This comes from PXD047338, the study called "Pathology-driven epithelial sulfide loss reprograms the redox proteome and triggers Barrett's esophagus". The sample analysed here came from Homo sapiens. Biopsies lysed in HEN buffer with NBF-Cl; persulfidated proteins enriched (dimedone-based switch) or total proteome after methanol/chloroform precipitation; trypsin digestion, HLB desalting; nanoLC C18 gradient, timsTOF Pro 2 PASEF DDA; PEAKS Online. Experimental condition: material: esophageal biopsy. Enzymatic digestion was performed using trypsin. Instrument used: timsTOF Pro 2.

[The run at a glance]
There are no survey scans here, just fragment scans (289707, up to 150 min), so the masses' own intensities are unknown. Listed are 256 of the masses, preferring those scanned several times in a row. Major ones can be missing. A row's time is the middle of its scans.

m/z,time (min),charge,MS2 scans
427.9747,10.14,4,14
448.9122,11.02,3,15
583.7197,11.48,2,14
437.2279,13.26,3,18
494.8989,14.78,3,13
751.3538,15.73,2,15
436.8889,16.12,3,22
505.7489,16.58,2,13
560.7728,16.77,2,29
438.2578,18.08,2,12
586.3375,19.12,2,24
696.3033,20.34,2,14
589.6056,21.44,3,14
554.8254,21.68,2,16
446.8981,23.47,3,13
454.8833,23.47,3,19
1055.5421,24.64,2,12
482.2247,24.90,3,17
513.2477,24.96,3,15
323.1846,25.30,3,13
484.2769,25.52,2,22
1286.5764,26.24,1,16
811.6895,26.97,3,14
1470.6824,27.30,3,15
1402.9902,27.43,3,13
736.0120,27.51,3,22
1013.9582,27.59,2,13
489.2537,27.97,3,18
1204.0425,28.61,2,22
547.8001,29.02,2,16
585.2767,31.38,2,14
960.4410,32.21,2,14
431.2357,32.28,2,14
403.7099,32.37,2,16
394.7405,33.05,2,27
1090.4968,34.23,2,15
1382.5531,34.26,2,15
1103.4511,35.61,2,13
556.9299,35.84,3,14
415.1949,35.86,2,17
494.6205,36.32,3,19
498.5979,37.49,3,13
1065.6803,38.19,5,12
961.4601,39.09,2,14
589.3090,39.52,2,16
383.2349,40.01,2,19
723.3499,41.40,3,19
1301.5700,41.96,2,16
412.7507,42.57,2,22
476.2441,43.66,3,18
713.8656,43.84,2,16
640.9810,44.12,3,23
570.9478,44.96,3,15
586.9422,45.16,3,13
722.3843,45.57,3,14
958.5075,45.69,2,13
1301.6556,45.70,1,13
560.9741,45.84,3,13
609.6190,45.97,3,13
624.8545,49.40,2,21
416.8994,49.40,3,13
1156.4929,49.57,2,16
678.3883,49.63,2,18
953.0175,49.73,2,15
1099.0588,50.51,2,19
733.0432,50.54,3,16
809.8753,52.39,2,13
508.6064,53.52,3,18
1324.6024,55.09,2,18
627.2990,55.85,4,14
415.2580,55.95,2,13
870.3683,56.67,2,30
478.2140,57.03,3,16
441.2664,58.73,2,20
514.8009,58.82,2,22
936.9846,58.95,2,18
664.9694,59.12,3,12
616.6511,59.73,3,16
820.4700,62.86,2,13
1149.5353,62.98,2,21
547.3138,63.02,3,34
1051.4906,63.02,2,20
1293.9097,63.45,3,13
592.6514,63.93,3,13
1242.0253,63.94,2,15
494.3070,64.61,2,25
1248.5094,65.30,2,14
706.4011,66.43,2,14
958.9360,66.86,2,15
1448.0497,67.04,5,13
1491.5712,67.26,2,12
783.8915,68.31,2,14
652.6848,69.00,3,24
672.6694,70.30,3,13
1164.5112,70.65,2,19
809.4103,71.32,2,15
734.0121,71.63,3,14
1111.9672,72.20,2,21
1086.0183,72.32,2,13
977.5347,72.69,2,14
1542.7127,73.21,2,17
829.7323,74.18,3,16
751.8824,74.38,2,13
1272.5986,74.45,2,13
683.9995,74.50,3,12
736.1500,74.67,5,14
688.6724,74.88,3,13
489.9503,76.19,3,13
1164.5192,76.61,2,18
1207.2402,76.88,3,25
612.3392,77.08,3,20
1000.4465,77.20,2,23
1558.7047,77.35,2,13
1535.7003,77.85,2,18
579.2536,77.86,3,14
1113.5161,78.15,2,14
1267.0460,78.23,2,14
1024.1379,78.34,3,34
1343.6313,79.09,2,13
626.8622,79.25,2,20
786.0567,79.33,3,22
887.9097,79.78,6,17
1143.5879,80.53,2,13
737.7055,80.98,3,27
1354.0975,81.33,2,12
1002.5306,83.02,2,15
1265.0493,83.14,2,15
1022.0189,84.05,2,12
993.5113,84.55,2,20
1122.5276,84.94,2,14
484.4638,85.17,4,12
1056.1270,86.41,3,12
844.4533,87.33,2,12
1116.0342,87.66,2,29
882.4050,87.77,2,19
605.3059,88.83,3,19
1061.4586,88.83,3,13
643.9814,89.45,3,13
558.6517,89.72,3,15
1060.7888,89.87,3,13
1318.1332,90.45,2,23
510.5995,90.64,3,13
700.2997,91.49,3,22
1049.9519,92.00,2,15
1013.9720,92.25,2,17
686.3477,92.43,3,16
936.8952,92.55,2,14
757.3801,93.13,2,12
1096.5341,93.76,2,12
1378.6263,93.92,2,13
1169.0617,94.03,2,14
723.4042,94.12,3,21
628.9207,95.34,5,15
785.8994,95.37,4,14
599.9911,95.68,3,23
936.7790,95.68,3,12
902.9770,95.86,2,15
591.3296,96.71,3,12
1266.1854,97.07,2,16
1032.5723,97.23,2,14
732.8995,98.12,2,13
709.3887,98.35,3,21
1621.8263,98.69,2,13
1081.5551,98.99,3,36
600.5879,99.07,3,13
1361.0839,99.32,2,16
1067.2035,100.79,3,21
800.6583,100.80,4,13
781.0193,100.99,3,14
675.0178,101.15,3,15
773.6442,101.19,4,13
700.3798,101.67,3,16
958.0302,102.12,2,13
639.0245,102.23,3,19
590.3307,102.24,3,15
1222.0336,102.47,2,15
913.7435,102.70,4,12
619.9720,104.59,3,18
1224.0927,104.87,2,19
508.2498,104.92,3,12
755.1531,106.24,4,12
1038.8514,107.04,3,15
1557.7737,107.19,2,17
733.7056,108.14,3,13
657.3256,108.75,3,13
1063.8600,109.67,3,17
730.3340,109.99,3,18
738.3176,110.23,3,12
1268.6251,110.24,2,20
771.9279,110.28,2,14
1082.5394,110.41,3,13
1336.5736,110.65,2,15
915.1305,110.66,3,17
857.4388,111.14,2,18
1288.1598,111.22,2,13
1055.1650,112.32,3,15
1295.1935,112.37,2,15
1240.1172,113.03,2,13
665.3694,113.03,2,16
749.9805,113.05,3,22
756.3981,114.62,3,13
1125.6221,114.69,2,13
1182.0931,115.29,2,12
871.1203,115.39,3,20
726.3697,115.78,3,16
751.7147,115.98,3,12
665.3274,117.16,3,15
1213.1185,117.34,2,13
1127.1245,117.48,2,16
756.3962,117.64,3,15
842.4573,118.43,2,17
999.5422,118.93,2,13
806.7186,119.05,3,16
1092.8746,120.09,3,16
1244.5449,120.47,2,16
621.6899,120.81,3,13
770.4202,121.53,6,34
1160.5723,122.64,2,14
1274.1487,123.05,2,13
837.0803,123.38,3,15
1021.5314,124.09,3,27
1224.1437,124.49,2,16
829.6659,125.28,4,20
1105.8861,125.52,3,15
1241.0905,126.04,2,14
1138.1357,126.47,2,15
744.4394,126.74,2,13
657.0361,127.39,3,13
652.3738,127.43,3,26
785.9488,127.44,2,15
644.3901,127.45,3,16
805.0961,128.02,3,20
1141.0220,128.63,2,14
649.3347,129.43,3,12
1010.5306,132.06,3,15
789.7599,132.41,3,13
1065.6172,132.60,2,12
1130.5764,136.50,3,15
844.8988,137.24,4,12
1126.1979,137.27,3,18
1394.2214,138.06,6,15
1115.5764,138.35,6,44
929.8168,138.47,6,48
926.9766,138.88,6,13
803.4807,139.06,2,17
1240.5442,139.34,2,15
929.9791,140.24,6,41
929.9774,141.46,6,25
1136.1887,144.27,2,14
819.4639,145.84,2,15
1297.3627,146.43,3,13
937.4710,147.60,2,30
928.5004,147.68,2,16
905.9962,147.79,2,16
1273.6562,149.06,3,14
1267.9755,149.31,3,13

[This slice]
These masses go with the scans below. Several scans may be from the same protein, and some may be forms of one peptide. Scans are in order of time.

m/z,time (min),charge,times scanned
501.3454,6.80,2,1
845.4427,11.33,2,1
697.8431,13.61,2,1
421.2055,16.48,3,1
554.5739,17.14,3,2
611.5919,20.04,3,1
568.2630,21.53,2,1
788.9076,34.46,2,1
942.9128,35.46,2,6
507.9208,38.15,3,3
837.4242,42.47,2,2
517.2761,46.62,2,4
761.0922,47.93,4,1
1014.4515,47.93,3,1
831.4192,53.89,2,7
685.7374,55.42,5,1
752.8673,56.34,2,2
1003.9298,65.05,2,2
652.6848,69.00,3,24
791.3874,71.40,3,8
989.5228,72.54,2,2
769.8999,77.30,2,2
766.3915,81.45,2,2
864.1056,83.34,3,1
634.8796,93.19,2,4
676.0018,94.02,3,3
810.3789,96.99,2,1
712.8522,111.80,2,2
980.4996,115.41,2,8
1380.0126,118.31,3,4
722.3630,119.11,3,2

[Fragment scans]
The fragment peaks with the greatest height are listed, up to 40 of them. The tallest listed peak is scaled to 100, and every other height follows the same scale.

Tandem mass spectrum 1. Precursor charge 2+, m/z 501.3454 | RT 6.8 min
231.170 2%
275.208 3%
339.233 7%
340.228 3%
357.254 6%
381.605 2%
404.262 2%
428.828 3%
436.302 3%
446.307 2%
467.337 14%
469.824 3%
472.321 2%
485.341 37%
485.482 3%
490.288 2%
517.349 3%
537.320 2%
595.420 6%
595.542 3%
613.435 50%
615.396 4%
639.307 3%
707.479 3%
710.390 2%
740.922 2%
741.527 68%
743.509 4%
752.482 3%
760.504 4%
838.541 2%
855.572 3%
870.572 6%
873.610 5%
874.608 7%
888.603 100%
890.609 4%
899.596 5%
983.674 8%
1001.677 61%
Interpreted peaks: y2 +KK at 275.208, y4 +PL at 485.341, y5 +K at 613.435, y6 +K at 741.527, y7 +F at 888.603, b4 at 517.349, b7 +PLK at 855.572, b7-NH3 at 838.541, precursor at 1001.677, int. FKK at 404.262
Leading candidate: IFKKPLKK - 99%

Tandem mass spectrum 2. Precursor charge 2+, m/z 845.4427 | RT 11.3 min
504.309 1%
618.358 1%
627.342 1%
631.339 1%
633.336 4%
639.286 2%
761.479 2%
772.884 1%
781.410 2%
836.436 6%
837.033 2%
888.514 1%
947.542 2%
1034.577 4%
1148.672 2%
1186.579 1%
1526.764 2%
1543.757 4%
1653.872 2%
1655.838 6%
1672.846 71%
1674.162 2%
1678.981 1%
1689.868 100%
Interpreted peaks: y4 at 504.309, y8 at 947.542, y9 +S at 1034.577, y14(2+) at 781.410, b14 at 1543.757, y14-NH3(2+) at 772.884, precursor-H2O(2+) at 836.436, precursor at 1689.868
Leading candidate: QGQDNLSSVKETQKK - 90%

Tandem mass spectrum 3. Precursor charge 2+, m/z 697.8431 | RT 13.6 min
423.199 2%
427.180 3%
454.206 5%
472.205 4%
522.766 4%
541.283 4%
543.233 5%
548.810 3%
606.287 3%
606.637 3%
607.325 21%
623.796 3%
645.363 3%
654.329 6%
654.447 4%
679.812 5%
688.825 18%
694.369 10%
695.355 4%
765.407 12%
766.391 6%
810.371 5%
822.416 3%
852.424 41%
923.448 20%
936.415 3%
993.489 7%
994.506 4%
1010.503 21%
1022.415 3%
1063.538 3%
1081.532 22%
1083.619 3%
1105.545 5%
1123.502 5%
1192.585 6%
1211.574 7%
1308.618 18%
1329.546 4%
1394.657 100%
Interpreted peaks: y5 at 607.325, y6 +S at 694.369, y7 +A at 765.407, y8 +S at 852.424, y10 +SA at 1010.503, y11 +A at 1081.532, y11(2+) at 541.283, y13(2+) +PE at 654.329, b5 at 472.205, b6 +A at 543.233, b12 at 1123.502, y10-NH3 at 993.489, y11-H2O at 1063.538, y12-H2O at 1192.585, precursor-H2O(2+) at 688.825, int. SPHT at 423.199
Leading candidate: SPEASASASPHTPR - 90%

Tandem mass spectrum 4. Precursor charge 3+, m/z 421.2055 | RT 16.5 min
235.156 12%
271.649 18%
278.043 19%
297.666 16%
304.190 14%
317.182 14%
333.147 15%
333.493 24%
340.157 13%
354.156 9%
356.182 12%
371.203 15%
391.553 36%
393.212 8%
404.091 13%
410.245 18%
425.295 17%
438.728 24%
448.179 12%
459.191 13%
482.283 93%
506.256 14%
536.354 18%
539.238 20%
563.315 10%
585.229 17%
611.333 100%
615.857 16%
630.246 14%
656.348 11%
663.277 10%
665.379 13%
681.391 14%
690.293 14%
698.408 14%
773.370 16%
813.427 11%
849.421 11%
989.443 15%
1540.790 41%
Interpreted peaks: y4 at 482.283, y5 +E at 611.333
Leading candidate: M(ox)M(ox)KDLEGLHR - 60%

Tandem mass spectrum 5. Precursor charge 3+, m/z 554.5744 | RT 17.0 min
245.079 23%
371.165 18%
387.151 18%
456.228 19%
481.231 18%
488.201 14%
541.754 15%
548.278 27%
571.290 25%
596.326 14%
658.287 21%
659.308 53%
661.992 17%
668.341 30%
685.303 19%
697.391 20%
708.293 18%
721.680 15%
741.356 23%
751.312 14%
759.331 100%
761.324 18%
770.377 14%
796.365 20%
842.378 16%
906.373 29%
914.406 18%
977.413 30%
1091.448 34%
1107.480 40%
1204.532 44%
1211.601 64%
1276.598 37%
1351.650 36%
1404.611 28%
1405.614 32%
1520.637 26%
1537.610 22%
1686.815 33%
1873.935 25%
Interpreted peaks: y4 at 456.228, y6 +SN(deam) at 658.287, y7 +T at 759.331, y8 +M(ox) at 906.373, y9 +A at 977.413, y11 +LN at 1204.532, y13 +EA at 1404.611, b4 at 387.151, b7 +ALN at 685.303, b11 at 1091.448, y7-H2O(2+) at 371.165, y14-H2O(2+) at 751.312, y13 M+1 at 1405.614
Leading candidate: AADEALNAM(ox)TSN(deam)GSHR - 95%

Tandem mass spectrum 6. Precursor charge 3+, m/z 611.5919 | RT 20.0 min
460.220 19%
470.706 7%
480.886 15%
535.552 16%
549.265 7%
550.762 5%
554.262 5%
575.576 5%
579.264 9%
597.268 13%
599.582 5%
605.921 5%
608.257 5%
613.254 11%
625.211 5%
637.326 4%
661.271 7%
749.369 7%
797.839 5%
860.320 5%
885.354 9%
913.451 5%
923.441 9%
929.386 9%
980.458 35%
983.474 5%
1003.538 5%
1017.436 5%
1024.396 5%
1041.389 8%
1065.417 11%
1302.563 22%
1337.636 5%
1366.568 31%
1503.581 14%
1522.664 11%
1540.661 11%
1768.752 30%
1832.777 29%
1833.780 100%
Interpreted peaks: y5 at 661.271, y12 at 1366.568, b5 at 554.262, b8 +DSE at 885.354, y12-CH4SO at 1302.563, y14-CH4SO at 1540.661, precursor-NH3(3+) at 605.921, precursor at 1832.777
Leading candidate: DLTHSDSESSLHM(ox)SDR - 90%

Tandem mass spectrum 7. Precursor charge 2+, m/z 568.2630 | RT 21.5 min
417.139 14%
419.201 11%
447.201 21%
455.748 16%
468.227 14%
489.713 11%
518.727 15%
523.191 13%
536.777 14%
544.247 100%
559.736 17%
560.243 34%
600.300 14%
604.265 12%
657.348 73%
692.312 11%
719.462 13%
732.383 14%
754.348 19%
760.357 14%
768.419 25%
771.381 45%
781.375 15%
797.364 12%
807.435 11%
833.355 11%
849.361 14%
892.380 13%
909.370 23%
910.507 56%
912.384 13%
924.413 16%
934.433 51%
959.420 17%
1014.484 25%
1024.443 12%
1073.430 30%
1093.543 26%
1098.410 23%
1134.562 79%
Interpreted peaks: y3 +M(diox)HK at 447.201, y4 +P at 544.247, y5 +L at 657.348, y6 +N at 771.381, y7 +Y at 934.433, y6-NH3 at 754.348
Leading candidate: SNYNLPM(diox)HK - 75%

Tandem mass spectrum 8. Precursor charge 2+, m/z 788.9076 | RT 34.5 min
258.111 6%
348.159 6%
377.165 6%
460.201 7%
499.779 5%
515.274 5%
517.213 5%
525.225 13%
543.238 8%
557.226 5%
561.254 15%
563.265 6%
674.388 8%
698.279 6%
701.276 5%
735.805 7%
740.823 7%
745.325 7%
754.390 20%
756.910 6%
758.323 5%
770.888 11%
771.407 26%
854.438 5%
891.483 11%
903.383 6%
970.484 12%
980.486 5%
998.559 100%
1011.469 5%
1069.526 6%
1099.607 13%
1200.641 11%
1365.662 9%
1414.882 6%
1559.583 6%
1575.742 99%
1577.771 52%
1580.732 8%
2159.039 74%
Interpreted peaks: y7 at 674.388, y10 +PVQ at 998.559, y10(2+) at 499.779, y11 +T at 1099.607, y12 +T at 1200.641, b4 at 377.165, b3-H2O at 258.111, b5-H2O at 460.201, b6-H2O at 561.254
Leading candidate: SSTTTTPVQSGANVVK - 90%

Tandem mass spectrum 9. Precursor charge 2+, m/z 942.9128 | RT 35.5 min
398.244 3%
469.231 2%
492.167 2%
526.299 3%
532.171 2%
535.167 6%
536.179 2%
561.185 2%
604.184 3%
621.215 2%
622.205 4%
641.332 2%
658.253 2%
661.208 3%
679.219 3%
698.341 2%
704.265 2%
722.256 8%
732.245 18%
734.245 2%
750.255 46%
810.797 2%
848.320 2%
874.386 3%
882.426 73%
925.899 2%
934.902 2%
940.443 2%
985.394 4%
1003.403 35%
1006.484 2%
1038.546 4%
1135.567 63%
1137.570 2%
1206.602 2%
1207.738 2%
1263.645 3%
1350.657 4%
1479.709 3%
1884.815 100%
Interpreted peaks: y4 at 398.244, y6 +GA at 526.299, y7 +N(deam) at 641.332, y8 +G at 698.341, y10 +PS at 882.426, y13 +PGV at 1135.567, y14 +A at 1206.602, y15 +G at 1263.645, y16 +S at 1350.657, y17 +E at 1479.709, b4 at 535.167, b5 +S at 622.205, b6 +G at 679.219, b7 +A at 750.255, b10 +PGV at 1003.403, b5-H2O at 604.184, b6-H2O at 661.208, b7-H2O at 732.245, b10-H2O at 985.394, precursor at 1884.815
Leading candidate: M(ox)EEESGAPGVPSGN(deam)GAPGPK - 98%

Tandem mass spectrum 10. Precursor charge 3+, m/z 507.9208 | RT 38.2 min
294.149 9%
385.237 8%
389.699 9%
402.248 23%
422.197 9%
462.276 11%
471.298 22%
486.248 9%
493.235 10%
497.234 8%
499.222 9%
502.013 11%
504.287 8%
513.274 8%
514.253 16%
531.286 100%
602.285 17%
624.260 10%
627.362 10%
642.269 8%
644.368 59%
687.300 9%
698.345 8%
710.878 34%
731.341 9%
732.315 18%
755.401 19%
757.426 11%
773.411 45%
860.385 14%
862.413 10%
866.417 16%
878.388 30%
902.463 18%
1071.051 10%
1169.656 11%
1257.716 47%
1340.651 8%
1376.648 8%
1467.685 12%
Interpreted peaks: y3 +QVR at 402.248, y4 +E at 531.286, y5 +L at 644.368, y6 +E at 773.411, y7 +E at 902.463, b7 at 878.388, y4-H2O at 513.274, y4-NH3 at 514.253, y6-H2O at 755.401, y11-NH3 at 1376.648, b5-H2O at 602.285, b6-H2O at 731.341, b6-NH3 at 732.315, b7-H2O at 860.385
Leading candidate: QKYAEEELEQVR - 90%

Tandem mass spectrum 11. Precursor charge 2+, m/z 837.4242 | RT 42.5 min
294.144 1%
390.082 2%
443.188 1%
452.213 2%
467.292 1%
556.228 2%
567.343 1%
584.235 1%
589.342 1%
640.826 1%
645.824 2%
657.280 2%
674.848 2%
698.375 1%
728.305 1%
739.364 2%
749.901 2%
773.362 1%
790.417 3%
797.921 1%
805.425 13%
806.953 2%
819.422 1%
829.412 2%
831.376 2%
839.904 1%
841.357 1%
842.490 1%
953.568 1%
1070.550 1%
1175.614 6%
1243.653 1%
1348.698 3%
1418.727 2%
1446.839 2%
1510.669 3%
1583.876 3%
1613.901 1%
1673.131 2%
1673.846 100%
Interpreted peaks: y2 +M(ox)K at 294.144, y4 +SA at 452.213, y7 +PLQ at 790.417, y11 at 1175.614, y12(2+) +D at 645.824, y14 +AG at 1418.727, b7 at 556.228, b8 +T at 657.280, y9-CH4SO at 953.568, precursor-CH4SO(2+) at 805.425, precursor at 1673.846
Leading candidate: (ac)-AAAAGDGTVKPLQSAM(ox)K - 90%

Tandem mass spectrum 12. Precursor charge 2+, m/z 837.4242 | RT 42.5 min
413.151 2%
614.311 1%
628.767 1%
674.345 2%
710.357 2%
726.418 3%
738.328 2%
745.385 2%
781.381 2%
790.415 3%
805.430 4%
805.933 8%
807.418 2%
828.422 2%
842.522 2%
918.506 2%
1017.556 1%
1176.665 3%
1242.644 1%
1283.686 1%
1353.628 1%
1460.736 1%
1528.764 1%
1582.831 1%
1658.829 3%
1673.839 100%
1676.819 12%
Interpreted peaks: y7 at 790.415, y8 +K at 918.506, y9 +V at 1017.556, y13(2+) at 674.345, y15(2+) +AA at 745.385, y13-CH4SO at 1283.686, b9-H2O at 738.328, precursor-CH4SO(2+) at 805.430, precursor-H2O(2+) at 828.422, precursor at 1673.839
Leading candidate: (ac)-AAAAGDGTVKPLQSAM(ox)K - 90%

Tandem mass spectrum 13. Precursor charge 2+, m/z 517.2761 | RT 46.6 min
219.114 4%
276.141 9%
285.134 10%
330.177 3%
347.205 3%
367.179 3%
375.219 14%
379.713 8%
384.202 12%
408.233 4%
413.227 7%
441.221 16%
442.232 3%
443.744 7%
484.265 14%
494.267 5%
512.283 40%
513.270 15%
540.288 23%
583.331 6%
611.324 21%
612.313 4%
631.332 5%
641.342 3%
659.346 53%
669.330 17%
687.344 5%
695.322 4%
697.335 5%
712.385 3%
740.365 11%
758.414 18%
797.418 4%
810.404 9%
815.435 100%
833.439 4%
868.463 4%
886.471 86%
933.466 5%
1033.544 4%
Interpreted peaks: y3 +VEK at 375.219, y4 +H at 512.283, y5 +F at 659.346, y5(2+) at 330.177, y6 +V at 758.414, y6(2+) at 379.713, y7 +G at 815.435, y8 +A at 886.471, y8(2+) at 443.744, b2 +FA at 219.114, y4-H2O at 494.267, y5-H2O at 641.342, y7-H2O at 797.418, y8-H2O at 868.463, precursor at 1033.544, int. FH at 285.134, int. VFH at 384.202, int. GVFH at 441.221
Leading candidate: FAGVFHVEK - 99%

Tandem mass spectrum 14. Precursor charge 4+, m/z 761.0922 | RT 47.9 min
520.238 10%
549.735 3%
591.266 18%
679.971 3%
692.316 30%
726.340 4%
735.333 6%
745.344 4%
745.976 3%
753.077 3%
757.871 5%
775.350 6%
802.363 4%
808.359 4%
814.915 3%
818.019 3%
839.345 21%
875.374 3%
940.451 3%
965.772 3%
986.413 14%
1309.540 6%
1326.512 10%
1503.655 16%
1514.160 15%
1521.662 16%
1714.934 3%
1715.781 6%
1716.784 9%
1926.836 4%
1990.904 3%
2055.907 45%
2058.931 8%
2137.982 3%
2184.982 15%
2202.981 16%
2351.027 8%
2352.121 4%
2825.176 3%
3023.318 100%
Interpreted peaks: y4 at 520.238, y5 +A at 591.266, y6 +T at 692.316, y7 +M(ox) at 839.345, y8 +F at 986.413, b8 at 940.451, b15 at 1715.781, b18 +PDQ at 2055.907, b19 +F at 2202.981, y7-CH4SO at 775.350, y11-NH3 at 1309.540, b19-H2O at 2184.982, b15 M+1 at 1716.784
Leading candidate: SQEM(ox)VHLVNKESSETPDQFM(ox)TADETR - 90%

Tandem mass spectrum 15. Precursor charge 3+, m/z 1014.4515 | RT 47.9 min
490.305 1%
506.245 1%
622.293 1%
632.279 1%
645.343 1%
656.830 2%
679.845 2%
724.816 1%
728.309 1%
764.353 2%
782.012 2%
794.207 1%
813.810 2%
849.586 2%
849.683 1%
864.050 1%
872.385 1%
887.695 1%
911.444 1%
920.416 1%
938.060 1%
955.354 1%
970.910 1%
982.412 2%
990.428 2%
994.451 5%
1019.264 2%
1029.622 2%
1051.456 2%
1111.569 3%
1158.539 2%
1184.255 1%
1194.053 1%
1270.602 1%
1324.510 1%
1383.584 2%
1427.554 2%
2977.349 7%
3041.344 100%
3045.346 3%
Interpreted peaks: y17(2+) at 994.451, y18(2+) +N at 1051.456, b6 at 728.309, b24(2+) at 1383.584, precursor at 3041.344
Leading candidate: SQEM(ox)VHLVNKESSETPDQFM(ox)TADETR - 60%

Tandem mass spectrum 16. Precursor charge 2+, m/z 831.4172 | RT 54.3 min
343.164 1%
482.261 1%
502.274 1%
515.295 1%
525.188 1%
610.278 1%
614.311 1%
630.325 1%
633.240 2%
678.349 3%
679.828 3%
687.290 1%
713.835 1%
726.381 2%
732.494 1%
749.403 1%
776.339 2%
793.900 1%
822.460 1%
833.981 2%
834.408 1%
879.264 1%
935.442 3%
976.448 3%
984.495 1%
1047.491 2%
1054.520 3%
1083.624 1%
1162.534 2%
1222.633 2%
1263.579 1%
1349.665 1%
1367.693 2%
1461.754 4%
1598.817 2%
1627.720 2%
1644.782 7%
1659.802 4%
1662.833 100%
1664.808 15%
Interpreted peaks: y6 at 678.349, y8 +QE at 935.442, y13 at 1461.754, b6 at 614.311, b9 +LQE at 984.495, b5-NH3 at 482.261
Leading candidate: AELGKDLQEPEFSAK - 90%
Further peaks fit a co-eluting peptide: DVQGTDASLDEELDR (2+, m/z 831.87): b7 at 687.290, y6 at 776.339, y8 at 976.448, y9 at 1047.491

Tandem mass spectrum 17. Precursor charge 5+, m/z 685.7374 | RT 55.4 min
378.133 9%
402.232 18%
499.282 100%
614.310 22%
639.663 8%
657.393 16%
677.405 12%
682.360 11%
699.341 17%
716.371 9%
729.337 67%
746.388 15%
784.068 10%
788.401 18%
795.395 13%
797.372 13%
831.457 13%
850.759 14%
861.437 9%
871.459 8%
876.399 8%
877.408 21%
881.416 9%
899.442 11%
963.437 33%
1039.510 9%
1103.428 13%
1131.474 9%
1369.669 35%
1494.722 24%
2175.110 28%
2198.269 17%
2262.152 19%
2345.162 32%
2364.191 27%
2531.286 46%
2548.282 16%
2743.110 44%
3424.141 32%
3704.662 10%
Interpreted peaks: y4 at 402.232, y5 +P at 499.282, y6 +D at 614.310, y7 +D at 729.337, y8 +F at 876.399, y9 +S at 963.437, y21 at 2175.110, b8 at 871.459, b21 at 2262.152, b22(3+) +T at 788.401, b25(3+) +VSF at 899.442, b22-H2O at 2345.162, b24-H2O at 2531.286
Leading candidate: TGKPM(ox)INLYTDKDTGKPKGEATVSFDDPPSAK - 90%

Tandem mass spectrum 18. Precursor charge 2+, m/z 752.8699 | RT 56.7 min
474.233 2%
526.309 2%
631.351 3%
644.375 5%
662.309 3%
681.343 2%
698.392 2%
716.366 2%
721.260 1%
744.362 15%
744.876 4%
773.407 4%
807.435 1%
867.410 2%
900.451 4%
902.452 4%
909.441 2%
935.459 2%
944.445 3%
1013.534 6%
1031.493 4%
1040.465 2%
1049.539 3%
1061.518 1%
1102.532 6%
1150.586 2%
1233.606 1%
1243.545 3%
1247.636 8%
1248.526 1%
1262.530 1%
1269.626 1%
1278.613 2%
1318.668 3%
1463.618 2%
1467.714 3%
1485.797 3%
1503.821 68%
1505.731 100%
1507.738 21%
Against scan 10, the neutral mass is about 17.02 Da lighter. The peaks in common include scan 10's y5, y6 and y7.
Interpreted peaks: y5 at 644.375, y6 +E at 773.407, y7 +E at 902.452, y8 +E at 1031.493, y9 +A at 1102.532, b4 at 474.233
Leading candidate: (pyro)-QKYAEEELEQVR - 90%

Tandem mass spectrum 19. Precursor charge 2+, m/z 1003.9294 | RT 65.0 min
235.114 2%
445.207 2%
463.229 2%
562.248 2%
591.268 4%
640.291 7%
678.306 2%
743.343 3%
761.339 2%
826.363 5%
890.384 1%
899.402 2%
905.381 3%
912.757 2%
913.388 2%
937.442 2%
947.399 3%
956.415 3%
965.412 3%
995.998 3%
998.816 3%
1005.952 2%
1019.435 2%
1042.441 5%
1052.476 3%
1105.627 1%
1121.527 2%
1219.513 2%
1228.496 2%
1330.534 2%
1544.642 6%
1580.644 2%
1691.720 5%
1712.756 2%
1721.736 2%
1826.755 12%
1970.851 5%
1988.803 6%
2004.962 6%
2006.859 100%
Interpreted peaks: y5 at 640.291, y6 +W at 826.363, y8 +SE at 1042.441, y10 +GE at 1228.496, y13 +QST at 1544.642, y14 +F at 1691.720, b5 at 591.268, b6 +S at 678.306, b9 +TGE at 965.412, b16(2+) at 913.388, b4-H2O at 445.207, b7-H2O at 761.339, b9-H2O at 947.399
Leading candidate: EVSFQSTGESEWKDTNY - 99%

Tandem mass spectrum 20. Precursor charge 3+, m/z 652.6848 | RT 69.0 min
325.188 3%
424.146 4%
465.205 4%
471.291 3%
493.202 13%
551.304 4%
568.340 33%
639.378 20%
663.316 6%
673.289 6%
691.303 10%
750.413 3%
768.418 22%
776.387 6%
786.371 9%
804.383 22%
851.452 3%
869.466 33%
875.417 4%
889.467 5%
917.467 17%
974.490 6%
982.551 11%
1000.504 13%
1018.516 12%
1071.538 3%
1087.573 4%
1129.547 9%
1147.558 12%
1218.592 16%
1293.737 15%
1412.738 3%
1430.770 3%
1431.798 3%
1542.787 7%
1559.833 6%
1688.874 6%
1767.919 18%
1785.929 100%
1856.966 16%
Interpreted peaks: y4 at 471.291, y5 +P at 568.340, y6 +A at 639.378, y7 +E at 768.418, y8 +T at 869.466, y9 +L at 982.551, y12 +PTL at 1293.737, y14 +EH at 1559.833, y15 +E at 1688.874, y16 +P at 1785.929, y17 +A at 1856.966, b9 at 974.490, b10 +L at 1087.573, y7-H2O at 750.413, y8-H2O at 851.452, y16-H2O at 1767.919, int. PLN at 325.188, int. EHPT at 465.205, int. PEEH at 493.202, int. PEEHPT at 691.303
Leading candidate: VAPEEHPTLLTEAPLNPK - 99%

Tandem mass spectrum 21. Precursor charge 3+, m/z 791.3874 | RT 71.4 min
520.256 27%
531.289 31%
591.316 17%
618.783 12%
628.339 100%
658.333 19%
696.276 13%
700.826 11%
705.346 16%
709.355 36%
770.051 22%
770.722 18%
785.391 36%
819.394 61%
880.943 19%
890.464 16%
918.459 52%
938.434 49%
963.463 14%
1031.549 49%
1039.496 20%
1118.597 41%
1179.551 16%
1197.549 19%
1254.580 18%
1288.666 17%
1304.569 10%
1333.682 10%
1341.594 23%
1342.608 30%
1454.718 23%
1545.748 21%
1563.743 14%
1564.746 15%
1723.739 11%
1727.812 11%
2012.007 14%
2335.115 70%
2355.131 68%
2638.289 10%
Interpreted peaks: y5 at 531.289, y6 +P at 628.339, y8 +M(ox)Y at 938.434, y9 +T at 1039.496, y9(2+) at 520.256, y11 +GT at 1197.549, y12 +G at 1254.580, y13 +S at 1341.594, y14 +L at 1454.718, b5 at 591.316, b6 +N at 705.346, b7 +N at 819.394, b8 +V at 918.459, b9 +L at 1031.549, b10 +S at 1118.597, b13 +GGT at 1333.682, b19 at 2012.007, y11-H2O at 1179.551, y12-H2O(2+) at 618.783, b13-H2O(2+) at 658.333, b14-NH3(2+) at 709.355, b15-H2O at 1563.743, b15-NH3 at 1564.746, b16-NH3 at 1727.812, precursor-H2O(3+) at 785.391, y13 M+1 at 1342.608
Leading candidate: KDLYANNVLSGGTTM(ox)YPGIADR - 99%

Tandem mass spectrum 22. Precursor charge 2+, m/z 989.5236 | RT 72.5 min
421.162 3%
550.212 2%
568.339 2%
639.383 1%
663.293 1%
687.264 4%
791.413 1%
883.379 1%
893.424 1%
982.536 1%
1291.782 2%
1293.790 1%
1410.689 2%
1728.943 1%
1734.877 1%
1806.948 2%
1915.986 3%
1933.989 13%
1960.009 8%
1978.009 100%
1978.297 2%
Interpreted peaks: y5 at 568.339, y6 +A at 639.383, b8 at 883.379, b13 at 1410.689, b16 +PLN at 1734.877
Leading candidate: VAPEEHPTLLTEAPLNPK + a sodium ion in place of a proton (+21.982 Da) (site open) - 40%

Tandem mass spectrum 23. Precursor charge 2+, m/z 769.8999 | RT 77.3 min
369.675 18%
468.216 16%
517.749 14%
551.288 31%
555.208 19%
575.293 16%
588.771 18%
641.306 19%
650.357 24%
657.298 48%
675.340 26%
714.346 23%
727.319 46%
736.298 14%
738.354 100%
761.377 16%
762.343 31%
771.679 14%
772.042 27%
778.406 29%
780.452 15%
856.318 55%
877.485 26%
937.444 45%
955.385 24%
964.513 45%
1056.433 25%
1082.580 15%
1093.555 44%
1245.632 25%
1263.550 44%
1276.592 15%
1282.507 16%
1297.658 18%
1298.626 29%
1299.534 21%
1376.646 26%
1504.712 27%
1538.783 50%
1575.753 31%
Interpreted peaks: y4 at 551.288, y5 +V at 650.357, y6 +Q at 778.406, y7 +V at 877.485, y8 +S at 964.513, y9 +E at 1093.555, y11 +GF at 1297.658, b7 at 761.377, precursor at 1538.783
Leading candidate: IQGFESVQVTQFR - 99%

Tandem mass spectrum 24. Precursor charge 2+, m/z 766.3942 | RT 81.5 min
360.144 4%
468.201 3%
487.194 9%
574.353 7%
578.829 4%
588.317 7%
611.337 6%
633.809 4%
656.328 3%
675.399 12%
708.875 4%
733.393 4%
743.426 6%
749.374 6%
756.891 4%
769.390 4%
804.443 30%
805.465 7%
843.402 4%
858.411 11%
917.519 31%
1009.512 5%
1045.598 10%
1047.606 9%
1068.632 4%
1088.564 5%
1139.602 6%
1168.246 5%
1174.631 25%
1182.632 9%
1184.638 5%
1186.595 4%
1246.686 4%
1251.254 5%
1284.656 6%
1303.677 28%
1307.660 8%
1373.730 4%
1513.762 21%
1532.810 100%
Interpreted peaks: y5 at 574.353, y6 +T at 675.399, y7 +E at 804.443, y8 +I at 917.519, y9 +Q at 1045.598, y10 +E at 1174.631, y11 +E at 1303.677, y12(2+) +L at 708.875, b4 at 487.194
Leading candidate: DLEEQIETELGKK - 99%

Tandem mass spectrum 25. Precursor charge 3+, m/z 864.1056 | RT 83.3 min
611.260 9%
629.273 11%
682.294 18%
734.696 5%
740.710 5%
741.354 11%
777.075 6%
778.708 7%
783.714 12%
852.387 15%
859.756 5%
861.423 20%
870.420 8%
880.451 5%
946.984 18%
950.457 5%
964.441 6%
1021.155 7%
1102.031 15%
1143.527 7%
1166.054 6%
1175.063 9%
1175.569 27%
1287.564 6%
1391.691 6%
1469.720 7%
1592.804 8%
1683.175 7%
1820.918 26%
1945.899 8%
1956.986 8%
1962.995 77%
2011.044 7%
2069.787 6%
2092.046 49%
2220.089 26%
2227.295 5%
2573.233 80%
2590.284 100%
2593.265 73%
Interpreted peaks: y13 at 1592.804, y14(2+) +E at 861.423, y15 +V at 1820.918, y17 +AA at 1962.995, y18 +E at 2092.046, y19 +Q at 2220.089, y19-NH3(2+) at 1102.031
Leading candidate: EIKQEAAVELSQLRDPQHDLDR - 90%

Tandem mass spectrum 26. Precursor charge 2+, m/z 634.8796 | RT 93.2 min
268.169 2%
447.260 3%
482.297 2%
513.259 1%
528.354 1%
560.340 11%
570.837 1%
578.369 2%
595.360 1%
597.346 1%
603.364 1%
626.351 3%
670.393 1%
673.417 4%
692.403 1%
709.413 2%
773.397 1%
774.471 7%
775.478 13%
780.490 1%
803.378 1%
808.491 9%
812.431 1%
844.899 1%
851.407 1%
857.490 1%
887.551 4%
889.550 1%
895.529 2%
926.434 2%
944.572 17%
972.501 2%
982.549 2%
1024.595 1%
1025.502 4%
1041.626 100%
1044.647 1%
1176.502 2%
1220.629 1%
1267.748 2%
Interpreted peaks: y4 at 447.260, y5 +L at 560.340, y6 +L at 673.417, y7 +T at 774.471, y8 +I at 887.551, y9 +G at 944.572, y10 +P at 1041.626, b7 at 709.413, y10-NH3 at 1024.595, b7-NH3 at 692.403, int. PGITL at 482.297
Leading candidate: NIPGITLLNVSK - 99%

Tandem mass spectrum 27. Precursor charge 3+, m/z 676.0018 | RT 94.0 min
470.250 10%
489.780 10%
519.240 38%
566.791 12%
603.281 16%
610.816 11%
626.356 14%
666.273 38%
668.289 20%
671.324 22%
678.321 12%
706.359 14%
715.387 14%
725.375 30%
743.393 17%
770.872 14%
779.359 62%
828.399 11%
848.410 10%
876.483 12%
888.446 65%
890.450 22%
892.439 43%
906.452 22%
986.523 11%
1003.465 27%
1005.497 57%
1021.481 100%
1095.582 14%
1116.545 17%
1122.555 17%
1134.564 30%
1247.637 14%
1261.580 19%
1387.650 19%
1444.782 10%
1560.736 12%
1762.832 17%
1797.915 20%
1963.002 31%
Interpreted peaks: y5 at 519.240, y6 +M(ox) at 666.273, y7 +L at 779.359, y8 +L at 892.439, y9 +E at 1021.481, b7 at 743.393, b8 +Y at 906.452, b10 +VE at 1134.564, b11 +L at 1247.637, y9-H2O at 1003.465, b7-H2O at 725.375, b8-H2O at 888.446, b10-H2O at 1116.545
Leading candidate: EKVGEVTYVELLM(ox)DAEGK - 90%

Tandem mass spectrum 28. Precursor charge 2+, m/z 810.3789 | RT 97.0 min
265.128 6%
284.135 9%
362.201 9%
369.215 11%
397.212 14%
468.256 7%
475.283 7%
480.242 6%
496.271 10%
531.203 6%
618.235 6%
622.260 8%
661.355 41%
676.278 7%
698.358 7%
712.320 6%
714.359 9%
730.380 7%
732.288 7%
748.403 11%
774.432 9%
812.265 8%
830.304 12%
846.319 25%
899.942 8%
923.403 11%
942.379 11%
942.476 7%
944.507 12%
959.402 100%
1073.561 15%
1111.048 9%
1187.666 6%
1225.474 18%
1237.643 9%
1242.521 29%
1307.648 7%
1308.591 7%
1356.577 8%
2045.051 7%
Interpreted peaks: y6 at 661.355, y7 +I at 774.432, b5 at 531.203, b6 +S at 618.235, b8 +NN at 846.319, b9 +I at 959.402, b12 +PAD at 1242.521, b9-NH3 at 942.379
Leading candidate: EGDQTSNNIPADIVF - 90%

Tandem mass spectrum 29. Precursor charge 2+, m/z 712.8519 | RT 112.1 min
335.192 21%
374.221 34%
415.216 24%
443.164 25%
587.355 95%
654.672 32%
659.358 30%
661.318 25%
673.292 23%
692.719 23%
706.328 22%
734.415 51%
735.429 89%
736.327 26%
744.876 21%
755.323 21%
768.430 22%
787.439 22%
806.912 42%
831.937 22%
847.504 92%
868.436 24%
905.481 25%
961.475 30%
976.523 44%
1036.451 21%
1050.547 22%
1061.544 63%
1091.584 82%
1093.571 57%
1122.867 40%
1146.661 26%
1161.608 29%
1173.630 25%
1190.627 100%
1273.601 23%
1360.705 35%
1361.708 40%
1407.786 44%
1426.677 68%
Interpreted peaks: y5 at 587.355, y6 +F at 734.415, y7 +L at 847.504, y9 +DE at 1091.584, y10 +V at 1190.627, y10-NH3 at 1173.630, b6-H2O at 673.292
Leading candidate: SM(ox)VDELFAEIVR - 90%

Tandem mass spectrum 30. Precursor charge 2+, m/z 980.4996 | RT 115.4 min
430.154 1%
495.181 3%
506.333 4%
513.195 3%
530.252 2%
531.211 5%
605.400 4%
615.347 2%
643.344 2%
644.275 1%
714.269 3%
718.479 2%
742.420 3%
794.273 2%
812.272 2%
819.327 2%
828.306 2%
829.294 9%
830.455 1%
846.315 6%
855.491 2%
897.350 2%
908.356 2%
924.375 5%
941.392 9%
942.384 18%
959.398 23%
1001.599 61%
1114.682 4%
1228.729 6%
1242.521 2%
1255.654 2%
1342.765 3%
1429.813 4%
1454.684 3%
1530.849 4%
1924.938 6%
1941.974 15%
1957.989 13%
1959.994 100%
Compared with scan 28, this peptide measures about 340.24 Da heavier. Shared peaks include scan 28's b5, b8, b9 and b12. Shifted by that mass: that scan's y6 to 1001.599 (y9 here), y7 to 1114.682 (y10 here).
Interpreted peaks: y4 at 506.333, y5 +V at 605.400, y6 +I at 718.479, y9 +PAD at 1001.599, y10 +I at 1114.682, y11 +N at 1228.729, y12 +N at 1342.765, y13 +S at 1429.813, y14 +T at 1530.849, b4 at 430.154, b5 +T at 531.211, b8 +SNN at 846.315, b9 +I at 959.398, b12 +PAD at 1242.521, b14 +IV at 1454.684, b5-H2O at 513.195, b7-H2O at 714.269, b8-H2O at 828.306, b8-NH3 at 829.294, b9-H2O at 941.392, b9-NH3 at 942.384, precursor at 1959.994, int. PADIVF at 643.344
Leading candidate: EGDQTSNNIPADIVFVLK - 99%

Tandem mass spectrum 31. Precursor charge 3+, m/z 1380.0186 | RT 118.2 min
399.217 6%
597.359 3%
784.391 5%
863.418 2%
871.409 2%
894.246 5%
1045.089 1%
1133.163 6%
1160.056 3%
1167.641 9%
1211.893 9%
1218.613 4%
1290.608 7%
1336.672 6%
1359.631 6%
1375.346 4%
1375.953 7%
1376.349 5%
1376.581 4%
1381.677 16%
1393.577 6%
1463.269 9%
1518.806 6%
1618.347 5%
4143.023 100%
Interpreted peaks: nothing assigned
Leading candidate: unassigned

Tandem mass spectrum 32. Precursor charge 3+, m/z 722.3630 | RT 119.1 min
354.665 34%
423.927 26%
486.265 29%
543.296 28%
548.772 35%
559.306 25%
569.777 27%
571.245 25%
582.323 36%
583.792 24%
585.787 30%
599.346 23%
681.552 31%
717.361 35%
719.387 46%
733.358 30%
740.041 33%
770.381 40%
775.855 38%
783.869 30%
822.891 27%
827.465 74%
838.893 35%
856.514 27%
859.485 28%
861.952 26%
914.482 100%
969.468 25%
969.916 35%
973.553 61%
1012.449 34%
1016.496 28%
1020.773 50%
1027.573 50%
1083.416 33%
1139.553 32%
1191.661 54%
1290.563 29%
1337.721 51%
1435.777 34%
Interpreted peaks: y4 at 486.265, y5 +I at 599.346, y7 +DL at 827.465, y8 +S at 914.482, y9 +L at 1027.573, b9(2+) at 569.777, b13(2+) at 783.869, y5-NH3 at 582.323
Leading candidate: WKEGNFNVYLSDLIPVDR - 90%

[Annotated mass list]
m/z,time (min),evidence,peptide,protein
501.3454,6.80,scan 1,IFKKPLKK,STIM1
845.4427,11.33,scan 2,QGQDNLSSVKETQKK,ERP29
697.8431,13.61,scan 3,SPEASASASPHTPR,SHROOM3
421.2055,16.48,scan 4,M(ox)M(ox)KDLEGLHR (uncertain),"STIM1, if the peptide is right"
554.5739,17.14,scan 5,AADEALNAM(ox)TSN(deam)GSHR,STIM1
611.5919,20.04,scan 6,DLTHSDSESSLHM(ox)SDR,STIM1
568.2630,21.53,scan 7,SNYNLPM(diox)HK (uncertain),"RPL4, if the peptide is right"
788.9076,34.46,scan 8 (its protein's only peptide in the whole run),SSTTTTPVQSGANVVK,SP2 (rests on one peptide)
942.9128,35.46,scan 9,M(ox)EEESGAPGVPSGN(deam)GAPGPK,HNRNPM
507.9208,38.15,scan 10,QKYAEEELEQVR,STIM1
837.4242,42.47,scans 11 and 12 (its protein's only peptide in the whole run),(ac)-AAAAGDGTVKPLQSAM(ox)K,VPS9D1 (rests on one peptide)
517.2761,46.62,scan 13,FAGVFHVEK,CD44
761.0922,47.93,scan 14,SQEM(ox)VHLVNKESSETPDQFM(ox)TADETR,CD44
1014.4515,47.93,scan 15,SQEM(ox)VHLVNKESSETPDQFM(ox)TADETR (uncertain),"CD44, if the peptide is right"
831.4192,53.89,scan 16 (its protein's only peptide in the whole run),AELGKDLQEPEFSAK,HNMT (rests on one peptide)
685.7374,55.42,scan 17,TGKPM(ox)INLYTDKDTGKPKGEATVSFDDPPSAK,TAF15
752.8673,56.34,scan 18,(pyro)-QKYAEEELEQVR,STIM1
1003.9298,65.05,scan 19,EVSFQSTGESEWKDTNY,C1QBP
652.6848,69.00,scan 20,VAPEEHPTLLTEAPLNPK,ACTC1 (or a close relative)
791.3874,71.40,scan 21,KDLYANNVLSGGTTM(ox)YPGIADR,ACTC1 (or a close relative)
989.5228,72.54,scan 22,VAPEEHPTLLTEAPLNPK with a sodium ion in place of a proton (+21.982 Da); the site is not settled (only a guess),"ACTC1 (or a close relative), if the peptide is right"
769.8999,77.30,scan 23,IQGFESVQVTQFR,ADGRF1
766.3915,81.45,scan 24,DLEEQIETELGKK,CCDC22
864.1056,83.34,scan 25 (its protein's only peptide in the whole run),EIKQEAAVELSQLRDPQHDLDR,UQCRFS1P1 (rests on one peptide)
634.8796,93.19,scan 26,NIPGITLLNVSK,RPL4
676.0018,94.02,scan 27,EKVGEVTYVELLM(ox)DAEGK,HNRNPM
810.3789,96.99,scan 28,EGDQTSNNIPADIVF,DNAJB1
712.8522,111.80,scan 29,SM(ox)VDELFAEIVR,RAP2C
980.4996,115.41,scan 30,EGDQTSNNIPADIVFVLK,DNAJB1
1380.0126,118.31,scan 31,no label,-
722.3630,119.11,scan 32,WKEGNFNVYLSDLIPVDR,GALNT5

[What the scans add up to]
- Scans 1, 5, 6, 10 and 18: 4 peptides of Stromal interaction molecule 1 (STIM1, Q13586). These scans cover residues 314-325, 515-530, 543-558 and 678-685 of its 685 residues. Scan 4 may belong here too.
- Scans 9 and 27: 2 peptides of Heterogeneous nuclear ribonucleoprotein M (HNRNPM, P52272). These scans cover residues 18-37 and 93-110 of its 730 residues.
- Scans 13 and 14: 2 peptides of CD44 antigen (CD44, P16070). These scans cover residues 30-38 and 706-731 of its 742 residues. Scan 15 may belong here too.
- Scans 20 and 21: 2 peptides of Actin, alpha cardiac muscle 1 (ACTC1, P68032). These scans cover residues 98-115 and 293-314 of its 377 residues. Each could also come from a close relative. Scan 22 may belong here too.
- Scans 28 and 30: 2 peptides of DnaJ homolog subfamily B member 1 (DNAJB1, P25685). These scans cover residues 223-240 of its 340 residues.